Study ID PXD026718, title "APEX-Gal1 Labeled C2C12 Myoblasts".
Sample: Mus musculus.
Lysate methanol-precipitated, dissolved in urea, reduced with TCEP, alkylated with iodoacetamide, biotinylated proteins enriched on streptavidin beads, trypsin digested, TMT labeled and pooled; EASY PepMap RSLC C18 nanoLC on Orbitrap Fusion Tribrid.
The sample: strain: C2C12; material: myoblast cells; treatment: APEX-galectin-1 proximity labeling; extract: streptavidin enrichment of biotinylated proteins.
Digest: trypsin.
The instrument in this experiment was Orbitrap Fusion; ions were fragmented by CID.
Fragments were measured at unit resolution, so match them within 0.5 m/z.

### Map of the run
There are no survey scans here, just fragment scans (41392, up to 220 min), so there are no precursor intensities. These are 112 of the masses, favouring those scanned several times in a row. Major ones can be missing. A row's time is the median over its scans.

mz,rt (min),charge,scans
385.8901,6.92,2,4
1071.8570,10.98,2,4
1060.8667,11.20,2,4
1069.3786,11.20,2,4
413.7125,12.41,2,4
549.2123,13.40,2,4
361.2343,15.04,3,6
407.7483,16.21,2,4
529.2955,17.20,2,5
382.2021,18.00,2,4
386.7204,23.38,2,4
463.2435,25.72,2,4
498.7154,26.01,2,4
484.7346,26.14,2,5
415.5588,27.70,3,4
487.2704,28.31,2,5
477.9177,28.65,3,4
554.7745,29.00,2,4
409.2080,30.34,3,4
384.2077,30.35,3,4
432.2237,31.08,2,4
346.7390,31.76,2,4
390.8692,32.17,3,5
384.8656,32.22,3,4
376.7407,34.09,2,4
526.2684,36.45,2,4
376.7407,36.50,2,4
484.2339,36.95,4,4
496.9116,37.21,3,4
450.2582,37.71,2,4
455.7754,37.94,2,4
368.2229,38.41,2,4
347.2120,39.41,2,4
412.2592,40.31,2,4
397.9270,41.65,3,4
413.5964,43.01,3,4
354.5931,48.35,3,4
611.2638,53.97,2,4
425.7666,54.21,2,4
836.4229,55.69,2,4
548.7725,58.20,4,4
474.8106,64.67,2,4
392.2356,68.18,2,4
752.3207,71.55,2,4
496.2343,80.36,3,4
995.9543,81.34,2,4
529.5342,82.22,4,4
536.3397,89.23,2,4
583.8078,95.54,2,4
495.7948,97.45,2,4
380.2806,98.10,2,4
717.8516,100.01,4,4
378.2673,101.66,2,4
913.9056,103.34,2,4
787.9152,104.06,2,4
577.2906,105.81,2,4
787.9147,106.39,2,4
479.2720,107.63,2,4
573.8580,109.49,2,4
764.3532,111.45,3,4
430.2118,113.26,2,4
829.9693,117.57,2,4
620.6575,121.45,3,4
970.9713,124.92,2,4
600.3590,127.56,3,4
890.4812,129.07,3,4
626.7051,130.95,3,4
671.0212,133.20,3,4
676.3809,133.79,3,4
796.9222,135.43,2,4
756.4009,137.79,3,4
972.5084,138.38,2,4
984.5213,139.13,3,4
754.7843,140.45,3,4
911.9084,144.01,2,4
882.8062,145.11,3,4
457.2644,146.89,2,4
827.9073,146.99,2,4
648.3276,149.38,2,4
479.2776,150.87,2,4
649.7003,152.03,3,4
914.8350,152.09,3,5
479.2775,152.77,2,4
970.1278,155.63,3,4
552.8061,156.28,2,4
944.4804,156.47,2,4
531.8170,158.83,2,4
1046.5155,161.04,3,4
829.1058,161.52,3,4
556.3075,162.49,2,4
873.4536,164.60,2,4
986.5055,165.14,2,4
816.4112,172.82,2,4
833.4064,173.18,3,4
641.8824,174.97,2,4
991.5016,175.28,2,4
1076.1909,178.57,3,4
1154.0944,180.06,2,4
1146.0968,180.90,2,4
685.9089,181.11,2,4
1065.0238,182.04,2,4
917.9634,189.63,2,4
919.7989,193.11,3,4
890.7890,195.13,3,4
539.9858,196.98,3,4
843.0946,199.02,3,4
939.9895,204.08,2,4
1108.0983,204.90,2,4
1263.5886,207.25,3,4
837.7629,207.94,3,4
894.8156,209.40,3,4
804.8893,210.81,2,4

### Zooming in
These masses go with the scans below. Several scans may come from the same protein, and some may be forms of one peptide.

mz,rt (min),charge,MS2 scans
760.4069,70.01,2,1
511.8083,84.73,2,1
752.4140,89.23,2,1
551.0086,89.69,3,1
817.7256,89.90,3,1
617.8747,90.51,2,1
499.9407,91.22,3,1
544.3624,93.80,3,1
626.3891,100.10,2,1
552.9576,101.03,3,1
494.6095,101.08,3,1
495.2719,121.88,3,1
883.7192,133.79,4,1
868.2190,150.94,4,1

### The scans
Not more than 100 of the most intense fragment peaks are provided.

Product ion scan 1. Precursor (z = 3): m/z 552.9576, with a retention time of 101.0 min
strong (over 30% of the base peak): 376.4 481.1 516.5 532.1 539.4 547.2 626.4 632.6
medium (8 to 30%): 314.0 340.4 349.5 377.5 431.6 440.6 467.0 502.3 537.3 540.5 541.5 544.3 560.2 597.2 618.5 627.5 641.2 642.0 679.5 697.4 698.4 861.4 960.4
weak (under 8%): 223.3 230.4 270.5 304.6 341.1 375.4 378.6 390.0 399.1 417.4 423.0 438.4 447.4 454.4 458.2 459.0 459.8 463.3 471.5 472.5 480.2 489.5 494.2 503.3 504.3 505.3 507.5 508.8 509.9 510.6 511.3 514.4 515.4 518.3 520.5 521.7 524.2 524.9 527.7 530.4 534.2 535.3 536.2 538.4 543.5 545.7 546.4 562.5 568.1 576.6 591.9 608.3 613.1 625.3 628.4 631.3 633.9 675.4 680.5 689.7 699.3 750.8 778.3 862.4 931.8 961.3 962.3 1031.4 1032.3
Best hit: DFGHIQYVASYK[+229.1629] (confidence 0.99)
Fragment ions:
* 376.4 = y1
* 516.5 = b9 2+
* 547.2 = precursor-H2O 3+
* 481.1 = b8 2+
* 539.4 = y2
* 626.4 = y3
* 697.4 = y4
* 560.2 = b10 2+
* 641.2 = b11 2+
* 627.5 = y3 isotope
* 349.5 = y4 2+ or b6 2+
* 377.5 = y1 isotope
* 314.0 = y3 2+
* 960.4 = b8
* 679.5 = y4-H2O
* 544.3 = y7 2+
* 540.5 = y2 isotope
* 431.6 = b7 2+
* 861.4 = b7
* 961.3 = b8 isotope
* 680.5 = y4-H2O isotope
* 1031.4 = b9
* 862.4 = b7 isotope

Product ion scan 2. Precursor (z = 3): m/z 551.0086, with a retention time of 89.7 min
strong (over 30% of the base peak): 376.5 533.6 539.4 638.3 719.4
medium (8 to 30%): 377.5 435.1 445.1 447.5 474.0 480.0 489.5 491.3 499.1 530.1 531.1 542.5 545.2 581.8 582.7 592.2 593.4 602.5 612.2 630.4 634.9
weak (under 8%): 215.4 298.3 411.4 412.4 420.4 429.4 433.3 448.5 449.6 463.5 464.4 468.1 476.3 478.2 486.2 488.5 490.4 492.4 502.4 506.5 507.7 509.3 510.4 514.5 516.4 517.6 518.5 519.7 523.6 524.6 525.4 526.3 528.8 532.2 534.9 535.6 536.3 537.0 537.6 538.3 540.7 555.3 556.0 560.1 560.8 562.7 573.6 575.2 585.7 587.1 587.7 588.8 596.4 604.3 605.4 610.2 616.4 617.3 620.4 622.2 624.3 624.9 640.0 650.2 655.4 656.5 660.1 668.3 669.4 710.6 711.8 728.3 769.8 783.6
Best hit: LTTLLLQHNQIK[+229.1629] (confidence 0.99)
Fragment ions:
* 719.4 = y10 2+
* 376.5 = y1
* 638.3 = b11 2+
* 612.2 = y8 2+
* 542.5 = b5
* 545.2 = precursor-H2O 3+
* 499.1 = y6 2+
* 435.1 = y5 2+
* 489.5 = y2
* 480.0 = y10 3+
* 581.8 = b10 2+
* 377.5 = y1 isotope
* 429.4 = b4
* 783.6 = b7

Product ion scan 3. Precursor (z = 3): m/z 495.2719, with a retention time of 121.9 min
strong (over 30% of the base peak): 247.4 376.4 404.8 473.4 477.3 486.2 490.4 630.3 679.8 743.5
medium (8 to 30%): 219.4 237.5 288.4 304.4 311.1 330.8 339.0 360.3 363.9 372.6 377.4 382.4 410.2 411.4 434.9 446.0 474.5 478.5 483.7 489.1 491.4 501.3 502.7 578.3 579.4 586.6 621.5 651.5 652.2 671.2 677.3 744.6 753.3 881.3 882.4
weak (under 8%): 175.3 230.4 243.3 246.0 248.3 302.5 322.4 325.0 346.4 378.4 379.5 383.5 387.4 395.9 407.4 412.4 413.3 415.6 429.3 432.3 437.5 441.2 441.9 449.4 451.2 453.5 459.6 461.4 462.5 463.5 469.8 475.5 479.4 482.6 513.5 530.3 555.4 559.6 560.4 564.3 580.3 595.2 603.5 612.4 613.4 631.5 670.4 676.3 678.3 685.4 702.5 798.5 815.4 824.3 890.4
Best hit: IESEAFFGLNK[+229.1629] (confidence 0.99)
Fragment ions:
* 376.4 = y1
* 490.4 = y2
* 677.3 = b6
* 881.3 = b8
* 621.5 = y9 2+
* 882.4 = b8 isotope
* 339.0 = b6 2+
* 491.4 = y2 isotope
* 603.5 = y3
* 678.3 = b6 isotope
* 824.3 = b7
* 530.3 = b5

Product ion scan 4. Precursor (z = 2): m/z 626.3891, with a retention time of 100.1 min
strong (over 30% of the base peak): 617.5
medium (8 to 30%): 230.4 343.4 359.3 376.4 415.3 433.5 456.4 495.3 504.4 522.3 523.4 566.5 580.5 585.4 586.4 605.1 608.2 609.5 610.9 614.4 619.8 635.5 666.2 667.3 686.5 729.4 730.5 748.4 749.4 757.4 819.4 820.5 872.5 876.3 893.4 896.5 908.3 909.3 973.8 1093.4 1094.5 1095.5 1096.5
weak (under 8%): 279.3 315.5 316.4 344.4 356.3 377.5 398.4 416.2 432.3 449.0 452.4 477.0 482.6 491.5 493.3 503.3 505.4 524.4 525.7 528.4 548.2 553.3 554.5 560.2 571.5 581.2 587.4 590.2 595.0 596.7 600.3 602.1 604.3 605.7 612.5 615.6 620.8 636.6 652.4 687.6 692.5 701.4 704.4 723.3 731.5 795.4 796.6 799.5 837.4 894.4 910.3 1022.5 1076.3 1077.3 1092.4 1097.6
Best hit: [+229.1629]-EYLIAGK[+229.1629] (confidence 0.95)
Fragment ions:
* 819.4 = b5
* 376.4 = y1
* 504.4 = y3
* 748.4 = b4
* 415.3 = y2-H2O
* 522.3 = b2
* 635.5 = b3
* 730.5 = y5 or b4-H2O
* 433.5 = y2
* 749.4 = b4 isotope
* 359.3 = b1
* 505.4 = y3 isotope
* 636.6 = b3 isotope
* 416.2 = y2-H2O isotope
* 377.5 = y1 isotope

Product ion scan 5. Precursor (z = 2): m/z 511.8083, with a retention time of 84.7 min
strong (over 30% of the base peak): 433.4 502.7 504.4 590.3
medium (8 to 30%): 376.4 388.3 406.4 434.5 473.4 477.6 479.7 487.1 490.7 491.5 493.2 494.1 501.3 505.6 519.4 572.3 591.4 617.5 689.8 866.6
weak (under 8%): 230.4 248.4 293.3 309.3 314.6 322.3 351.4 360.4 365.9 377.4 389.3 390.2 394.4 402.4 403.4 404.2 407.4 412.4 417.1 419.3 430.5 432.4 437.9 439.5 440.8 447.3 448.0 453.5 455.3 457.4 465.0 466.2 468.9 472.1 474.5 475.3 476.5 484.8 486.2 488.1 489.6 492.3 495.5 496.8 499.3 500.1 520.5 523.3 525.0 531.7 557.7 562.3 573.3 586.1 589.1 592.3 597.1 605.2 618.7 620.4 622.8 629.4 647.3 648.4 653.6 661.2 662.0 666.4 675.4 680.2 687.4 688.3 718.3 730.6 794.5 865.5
Relative to scan 4, this peptide measures about 229.16 Da lighter. The peaks in common include that scan's y1, y2 and y3. Moved by the same mass: scan 4's b3 to 406.4, b4 to 519.4, b5 to 590.3.
Best hit: EYLIAGK[+229.1629] (confidence 0.99)
Fragment ions:
* 502.7 = precursor-H2O 2+
* 433.4 = y2
* 504.4 = y3
* 590.3 = b5
* 406.4 = b3
* 501.3 = b4-H2O
* 617.5 = y4
* 519.4 = b4
* 572.3 = b5-H2O
* 434.5 = y2 isotope
* 376.4 = y1
* 388.3 = b3-H2O
* 591.4 = b5 isotope
* 618.7 = y4 isotope
* 573.3 = b5-H2O isotope
* 730.6 = y5
* 647.3 = b6
* 407.4 = b3 isotope
* 377.4 = y1 isotope
* 629.4 = b6-H2O
* 520.5 = b4 isotope
* 648.4 = b6 isotope
* 389.3 = b3-H2O isotope

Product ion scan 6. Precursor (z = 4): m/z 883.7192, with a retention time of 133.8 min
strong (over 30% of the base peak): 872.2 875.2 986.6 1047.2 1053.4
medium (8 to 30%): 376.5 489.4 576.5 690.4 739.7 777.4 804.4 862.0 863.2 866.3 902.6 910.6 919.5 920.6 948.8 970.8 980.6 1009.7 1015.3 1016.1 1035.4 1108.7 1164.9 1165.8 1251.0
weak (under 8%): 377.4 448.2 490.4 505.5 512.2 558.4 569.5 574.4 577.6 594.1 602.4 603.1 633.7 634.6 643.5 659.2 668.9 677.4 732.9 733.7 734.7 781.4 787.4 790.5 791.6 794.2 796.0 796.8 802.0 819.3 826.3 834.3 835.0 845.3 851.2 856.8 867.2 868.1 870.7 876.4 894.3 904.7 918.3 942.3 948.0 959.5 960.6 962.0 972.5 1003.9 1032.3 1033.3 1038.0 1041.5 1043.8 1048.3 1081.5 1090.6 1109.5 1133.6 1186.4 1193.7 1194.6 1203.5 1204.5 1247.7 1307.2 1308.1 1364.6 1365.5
Best hit: [+229.1629]-KFEFIQDESGGDK[+229.1629]EFLGNLDNNSLK[+229.1629] (confidence 0.85) or K[+229.1629]FEFIQDESGGDK[+229.1629]EFLGNLDNNSLK[+229.1629] (confidence 0.10)
Too few site-determining ions to place the modification firmly.
Fragment ions for the first candidate:
* 872.2 = b19 3+
* 986.6 = b22 3+
* 690.4 = y4
* 1015.3 = b23 3+
* 777.4 = b16 3+
* 376.5 = y1
* 919.5 = y6
* 489.4 = y2
* 576.5 = y3
* 1035.4 = b14 2+
* 739.7 = b15 3+
* 1108.7 = b15 2+
* 902.6 = y6-NH3
* 804.4 = y5
* 1251.0 = b18 2+
* 970.8 = b13 2+
* 1164.9 = b16 2+
* 920.6 = y6 isotope
* 577.6 = y3 isotope
* 490.4 = y2 isotope
* 377.4 = y1 isotope
* 781.4 = b4
* 505.5 = b2

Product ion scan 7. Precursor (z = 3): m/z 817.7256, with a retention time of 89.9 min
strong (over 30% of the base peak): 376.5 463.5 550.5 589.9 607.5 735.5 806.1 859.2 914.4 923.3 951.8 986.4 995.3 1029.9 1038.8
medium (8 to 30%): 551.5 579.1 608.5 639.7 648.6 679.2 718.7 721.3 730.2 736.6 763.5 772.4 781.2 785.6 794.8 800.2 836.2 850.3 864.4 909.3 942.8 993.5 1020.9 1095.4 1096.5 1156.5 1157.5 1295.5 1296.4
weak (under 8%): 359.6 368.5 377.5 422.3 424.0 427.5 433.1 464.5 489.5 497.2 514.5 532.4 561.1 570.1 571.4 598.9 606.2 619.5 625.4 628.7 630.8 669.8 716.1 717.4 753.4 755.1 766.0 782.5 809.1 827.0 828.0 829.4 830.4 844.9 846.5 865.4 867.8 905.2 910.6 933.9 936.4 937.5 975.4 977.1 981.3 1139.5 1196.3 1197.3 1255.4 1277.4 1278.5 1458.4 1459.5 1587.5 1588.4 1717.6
Best hit: VAHSDDGVQWTVYEEQGSSK[+229.1629] (confidence 0.99)
Fragment ions:
* 607.5 = y4
* 923.3 = b16 2+
* 951.8 = b17 2+
* 995.3 = b18 2+
* 463.5 = y2
* 550.5 = y3
* 1038.8 = b19 2+
* 376.5 = y1
* 859.2 = b15 2+
* 589.9 = b11-H2O 2+
* 735.5 = y5
* 914.4 = y14 2+
* 639.7 = b12-H2O 2+
* 794.8 = b14 2+
* 909.3 = b9
* 942.8 = b17-H2O 2+ or b17-NH3 2+
* 1156.5 = y8
* 579.1 = y8 2+
* 864.4 = y6
* 1295.5 = b12
* 781.2 = b8
* 785.6 = b14-H2O 2+
* 608.5 = y4 isotope
* 850.3 = b15-H2O 2+ or b15-NH3 2+
* 730.2 = b13 2+
* 993.5 = y7
* 679.2 = y10 2+
* 836.2 = y12 2+
* 1157.5 = y8 isotope
* 1095.4 = b10
* 1296.4 = b12 isotope
* 721.3 = b13-H2O 2+ or b13-NH3 2+
* 648.6 = b12 2+
* 736.6 = y5 isotope
* 551.5 = y3 isotope
* 1096.5 = b10 isotope
* 865.4 = y6 isotope
* 464.5 = y2 isotope
* 377.5 = y1 isotope
* 625.4 = b6
* 598.9 = b11 2+
* 717.4 = y5-H2O
* 846.5 = y6-H2O
* 532.4 = y3-H2O
* 368.5 = y5 2+

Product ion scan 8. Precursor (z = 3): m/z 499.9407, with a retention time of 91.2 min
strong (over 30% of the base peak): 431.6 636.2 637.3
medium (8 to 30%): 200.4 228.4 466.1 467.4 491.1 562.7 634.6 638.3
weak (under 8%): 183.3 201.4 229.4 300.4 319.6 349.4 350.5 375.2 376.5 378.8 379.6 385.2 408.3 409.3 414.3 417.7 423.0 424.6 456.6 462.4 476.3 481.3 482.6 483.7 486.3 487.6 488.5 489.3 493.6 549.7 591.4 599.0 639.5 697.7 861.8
Best hit: unassigned

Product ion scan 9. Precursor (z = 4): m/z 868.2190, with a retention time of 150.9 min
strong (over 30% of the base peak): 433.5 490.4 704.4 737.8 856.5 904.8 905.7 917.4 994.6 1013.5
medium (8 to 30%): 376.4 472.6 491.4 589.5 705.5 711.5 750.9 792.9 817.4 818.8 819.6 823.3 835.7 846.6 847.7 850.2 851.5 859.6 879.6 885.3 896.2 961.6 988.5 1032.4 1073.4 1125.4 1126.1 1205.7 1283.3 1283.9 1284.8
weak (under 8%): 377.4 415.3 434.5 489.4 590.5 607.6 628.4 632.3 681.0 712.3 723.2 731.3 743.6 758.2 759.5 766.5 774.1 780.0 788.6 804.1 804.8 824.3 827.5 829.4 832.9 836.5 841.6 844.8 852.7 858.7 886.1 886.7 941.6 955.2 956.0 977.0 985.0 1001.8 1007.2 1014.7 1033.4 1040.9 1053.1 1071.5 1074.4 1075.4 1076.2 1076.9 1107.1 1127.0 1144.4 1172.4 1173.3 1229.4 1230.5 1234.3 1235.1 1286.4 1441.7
Best hit: [+229.1629]-GPDK[+229.1629]DIEFIYTAPSSAVC[+57.0215]GVSLDVGGK[+229.1629] (confidence 0.99)
Fragment ions:
* 490.4 = y3
* 904.8 = y7
* 856.5 = b4
* 917.4 = y17 2+
* 737.8 = b9 2+
* 433.5 = y2
* 704.4 = y5
* 1126.1 = b17 2+
* 1283.9 = b20 2+
* 589.5 = y4
* 376.4 = y1
* 491.4 = y3 isotope
* 705.5 = y5 isotope
* 817.4 = y6
* 1205.7 = b18 2+
* 434.5 = y2 isotope
* 1040.9 = b15 2+
* 590.5 = y4 isotope
* 1076.2 = b16 2+
* 1234.3 = b19 2+
* 377.4 = y1 isotope

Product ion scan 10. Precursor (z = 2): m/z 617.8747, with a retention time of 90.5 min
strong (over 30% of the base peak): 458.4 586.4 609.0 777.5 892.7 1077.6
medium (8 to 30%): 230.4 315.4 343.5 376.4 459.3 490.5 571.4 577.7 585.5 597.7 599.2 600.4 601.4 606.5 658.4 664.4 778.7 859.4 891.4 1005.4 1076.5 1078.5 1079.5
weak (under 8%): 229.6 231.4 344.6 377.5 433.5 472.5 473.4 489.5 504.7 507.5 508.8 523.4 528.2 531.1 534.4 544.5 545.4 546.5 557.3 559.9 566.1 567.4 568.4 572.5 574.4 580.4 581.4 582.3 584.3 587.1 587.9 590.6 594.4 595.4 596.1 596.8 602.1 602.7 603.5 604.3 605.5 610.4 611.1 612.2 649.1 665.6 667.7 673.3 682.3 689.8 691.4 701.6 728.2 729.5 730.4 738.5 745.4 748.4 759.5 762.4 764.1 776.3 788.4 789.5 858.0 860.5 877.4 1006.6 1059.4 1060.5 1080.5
Best hit: [+229.1629]-LDLSSNK[+229.1629] (confidence 0.85) or anything else (confidence 0.15)
Fragment ions:
* 609.0 = precursor-H2O 2+
* 458.4 = b2
* 777.5 = y5
* 892.7 = y6
* 376.4 = y1
* 577.7 = y3
* 664.4 = y4
* 343.5 = b1
* 571.4 = b3
* 459.3 = b2 isotope
* 778.7 = y5 isotope
* 315.4 = a1
* 859.4 = b6
* 490.5 = y2
* 658.4 = b4
* 473.4 = y2-NH3
* 377.5 = y1 isotope
* 572.5 = b3 isotope
* 860.5 = b6 isotope
* 665.6 = y4 isotope
* 472.5 = y2-H2O
* 745.4 = b5

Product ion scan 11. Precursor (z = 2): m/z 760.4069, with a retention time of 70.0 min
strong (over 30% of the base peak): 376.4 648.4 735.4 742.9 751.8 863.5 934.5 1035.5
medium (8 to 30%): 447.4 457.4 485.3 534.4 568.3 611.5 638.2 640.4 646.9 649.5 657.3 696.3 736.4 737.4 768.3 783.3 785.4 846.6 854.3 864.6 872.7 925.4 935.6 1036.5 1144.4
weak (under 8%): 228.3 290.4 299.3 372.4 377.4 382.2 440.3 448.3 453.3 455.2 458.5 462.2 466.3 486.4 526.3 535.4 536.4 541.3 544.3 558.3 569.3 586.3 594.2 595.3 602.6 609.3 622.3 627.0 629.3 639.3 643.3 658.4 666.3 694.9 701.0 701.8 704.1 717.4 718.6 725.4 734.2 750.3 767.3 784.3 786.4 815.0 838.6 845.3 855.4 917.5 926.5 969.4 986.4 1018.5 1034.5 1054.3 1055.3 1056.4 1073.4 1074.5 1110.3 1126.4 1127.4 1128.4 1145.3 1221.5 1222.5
Best hit: INAWTAQSNSAK[+229.1629] (confidence 0.99)
Fragment ions:
* 751.8 = precursor-H2O 2+
* 735.4 = y5
* 1035.5 = y8
* 934.5 = y7
* 376.4 = y1
* 863.5 = y6
* 648.4 = y4
* 646.9 = y10 2+
* 611.5 = y9 2+
* 447.4 = y2
* 534.4 = y3
* 1036.5 = y8 isotope
* 785.4 = b7
* 657.3 = b6
* 1144.4 = b11
* 854.3 = b8-H2O
* 736.4 = y5 isotope
* 935.6 = y7 isotope
* 457.4 = a4
* 568.3 = b5-H2O
* 485.3 = b4
* 864.6 = y6 isotope
* 846.6 = y6-NH3
* 640.4 = b6-NH3
* 649.5 = y4 isotope
* 768.3 = b7-NH3
* 1127.4 = b11-NH3
* 1073.4 = b10
* 1145.3 = b11 isotope
* 986.4 = b9
* 377.4 = y1 isotope
* 586.3 = b5
* 535.4 = y3 isotope
* 786.4 = b7 isotope
* 1018.5 = y8-NH3
* 767.3 = b7-H2O
* 448.3 = y2 isotope
* 1074.5 = b10 isotope
* 917.5 = y7-NH3
* 658.4 = b6 isotope
* 717.4 = y5-H2O
* 486.4 = b4 isotope
* 1128.4 = b11-NH3 isotope
* 969.4 = b9-NH3
* 558.3 = a5

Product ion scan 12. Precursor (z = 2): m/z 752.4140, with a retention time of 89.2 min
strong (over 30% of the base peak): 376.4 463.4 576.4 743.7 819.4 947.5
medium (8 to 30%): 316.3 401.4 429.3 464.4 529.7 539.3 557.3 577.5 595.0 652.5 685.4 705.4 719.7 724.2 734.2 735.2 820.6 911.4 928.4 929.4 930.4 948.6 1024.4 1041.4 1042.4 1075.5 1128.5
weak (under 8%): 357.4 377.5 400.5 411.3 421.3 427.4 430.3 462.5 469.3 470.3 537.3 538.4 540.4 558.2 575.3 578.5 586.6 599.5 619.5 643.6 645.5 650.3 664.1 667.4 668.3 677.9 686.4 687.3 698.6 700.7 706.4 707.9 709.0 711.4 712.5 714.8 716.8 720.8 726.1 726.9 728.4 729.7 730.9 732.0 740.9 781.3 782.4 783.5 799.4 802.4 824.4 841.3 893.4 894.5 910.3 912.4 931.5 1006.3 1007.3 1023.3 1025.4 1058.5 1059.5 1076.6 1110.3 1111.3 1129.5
Best hit: SLDLQQNEISK[+229.1629] (confidence 0.99)
Fragment ions:
* 463.4 = y2
* 743.7 = precursor-H2O 2+
* 576.4 = y3
* 947.5 = y6
* 376.4 = y1
* 819.4 = y5
* 1041.4 = b9
* 595.0 = y8 2+
* 705.4 = y4
* 652.5 = y9 2+
* 1075.5 = y7
* 464.4 = y2 isotope
* 928.4 = b8
* 685.4 = b6
* 1024.4 = b9-NH3
* 316.3 = b3
* 911.4 = b8-NH3
* 557.3 = b5
* 948.6 = y6 isotope
* 1042.4 = b9 isotope
* 577.5 = y3 isotope
* 820.6 = y5 isotope
* 1128.5 = b10
* 429.3 = b4
* 539.3 = b5-H2O
* 929.4 = b8 isotope
* 706.4 = y4 isotope
* 910.3 = b8-H2O
* 1076.6 = y7 isotope
* 799.4 = b7
* 1129.5 = b10 isotope
* 782.4 = b7-NH3
* 411.3 = b4-H2O
* 667.4 = b6-H2O
* 686.4 = b6 isotope
* 912.4 = b8-NH3 isotope
* 1025.4 = b9-NH3 isotope
* 377.5 = y1 isotope
* 540.4 = b5-H2O isotope
* 558.2 = b5 isotope
* 430.3 = b4 isotope

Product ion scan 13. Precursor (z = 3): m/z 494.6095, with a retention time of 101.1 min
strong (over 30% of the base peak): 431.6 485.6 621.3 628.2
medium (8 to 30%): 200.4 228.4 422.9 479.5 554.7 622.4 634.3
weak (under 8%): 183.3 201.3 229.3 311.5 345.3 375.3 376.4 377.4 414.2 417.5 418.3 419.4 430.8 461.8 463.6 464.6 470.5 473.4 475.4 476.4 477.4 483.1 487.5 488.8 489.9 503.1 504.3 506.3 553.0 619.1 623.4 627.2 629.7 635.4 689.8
Best hit: NIFEK[+229.1629]PFMAR (confidence 0.99)
Fragment ions:
* 628.2 = y8 2+
* 431.6 = b5 2+
* 621.3 = y5
* 200.4 = a2
* 622.4 = y5 isotope
* 554.7 = y7 2+
* 228.4 = b2 or y2-H2O
* 489.9 = y6 2+
* 311.5 = y5 2+
* 375.3 = b3

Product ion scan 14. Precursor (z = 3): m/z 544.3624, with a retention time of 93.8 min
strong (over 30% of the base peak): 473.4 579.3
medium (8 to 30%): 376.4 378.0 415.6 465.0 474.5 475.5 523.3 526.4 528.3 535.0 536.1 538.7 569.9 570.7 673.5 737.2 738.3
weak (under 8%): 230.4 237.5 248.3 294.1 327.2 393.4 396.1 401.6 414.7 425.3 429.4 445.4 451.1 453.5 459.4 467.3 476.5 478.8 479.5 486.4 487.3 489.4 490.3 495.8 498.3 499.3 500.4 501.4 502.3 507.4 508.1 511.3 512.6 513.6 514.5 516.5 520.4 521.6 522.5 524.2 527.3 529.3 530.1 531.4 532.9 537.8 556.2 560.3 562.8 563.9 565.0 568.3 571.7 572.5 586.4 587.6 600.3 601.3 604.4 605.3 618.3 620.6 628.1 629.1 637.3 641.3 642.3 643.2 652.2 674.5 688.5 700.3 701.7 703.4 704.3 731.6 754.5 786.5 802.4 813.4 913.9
Best hit: [+229.1629]-K[+229.1629]LEVVEVK[+229.1629] (confidence 0.99)
Fragment ions:
* 579.3 = b6 2+
* 376.4 = y1
* 465.0 = b4 2+
* 415.6 = b3 2+
* 569.9 = b6-H2O 2+
* 523.3 = y7 2+
* 538.7 = precursor-H2O 3+
* 604.4 = y3
* 703.4 = y4
* 605.3 = y3 isotope
* 704.3 = y4 isotope

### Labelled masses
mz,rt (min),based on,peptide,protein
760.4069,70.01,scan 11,INAWTAQSNSAK[+229.1629],Mfge8
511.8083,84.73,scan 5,EYLIAGK[+229.1629],Timp2
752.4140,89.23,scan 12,SLDLQQNEISK[+229.1629],Lrrc17
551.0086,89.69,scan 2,LTTLLLQHNQIK[+229.1629],Lrrc17
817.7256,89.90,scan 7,VAHSDDGVQWTVYEEQGSSK[+229.1629],Mfge8
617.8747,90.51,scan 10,[+229.1629]-LDLSSNK[+229.1629],Lrrc17 (or a close relative)
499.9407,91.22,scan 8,unknown,-
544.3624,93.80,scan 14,[+229.1629]-K[+229.1629]LEVVEVK[+229.1629],Ptprm
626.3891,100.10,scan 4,[+229.1629]-EYLIAGK[+229.1629],Timp2
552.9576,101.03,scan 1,DFGHIQYVASYK[+229.1629],Mfge8
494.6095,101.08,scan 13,NIFEK[+229.1629]PFMAR,Mfge8
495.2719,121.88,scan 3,IESEAFFGLNK[+229.1629],Lrrc17
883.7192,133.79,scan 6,[+229.1629]-KFEFIQDESGGDK[+229.1629]EFLGNLDNNSLK[+229.1629] (site uncertain),Mfge8
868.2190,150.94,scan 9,[+229.1629]-GPDK[+229.1629]DIEFIYTAPSSAVC[+57.0215]GVSLDVGGK[+229.1629],Timp2

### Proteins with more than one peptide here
- Scans 1, 6, 7, 11 and 13: 5 peptides of Lactadherin (Mfge8, P21956). These scans cover residues 246-270, 353-364, 387-418 and 432-441 of its 463 residues.
- Scans 2, 3, 10 and 12: 4 peptides of Leucine-rich repeat-containing protein 17 (Lrrc17, Q9CXD9). These scans cover residues 111-144 and 275-281 of its 443 residues. 1 of the peptides could also come from a close relative.
- Scans 4, 5 and 9: 2 peptides of Metalloproteinase inhibitor 2 (Timp2, P25785). These scans cover residues 81-107 and 109-115 of its 220 residues.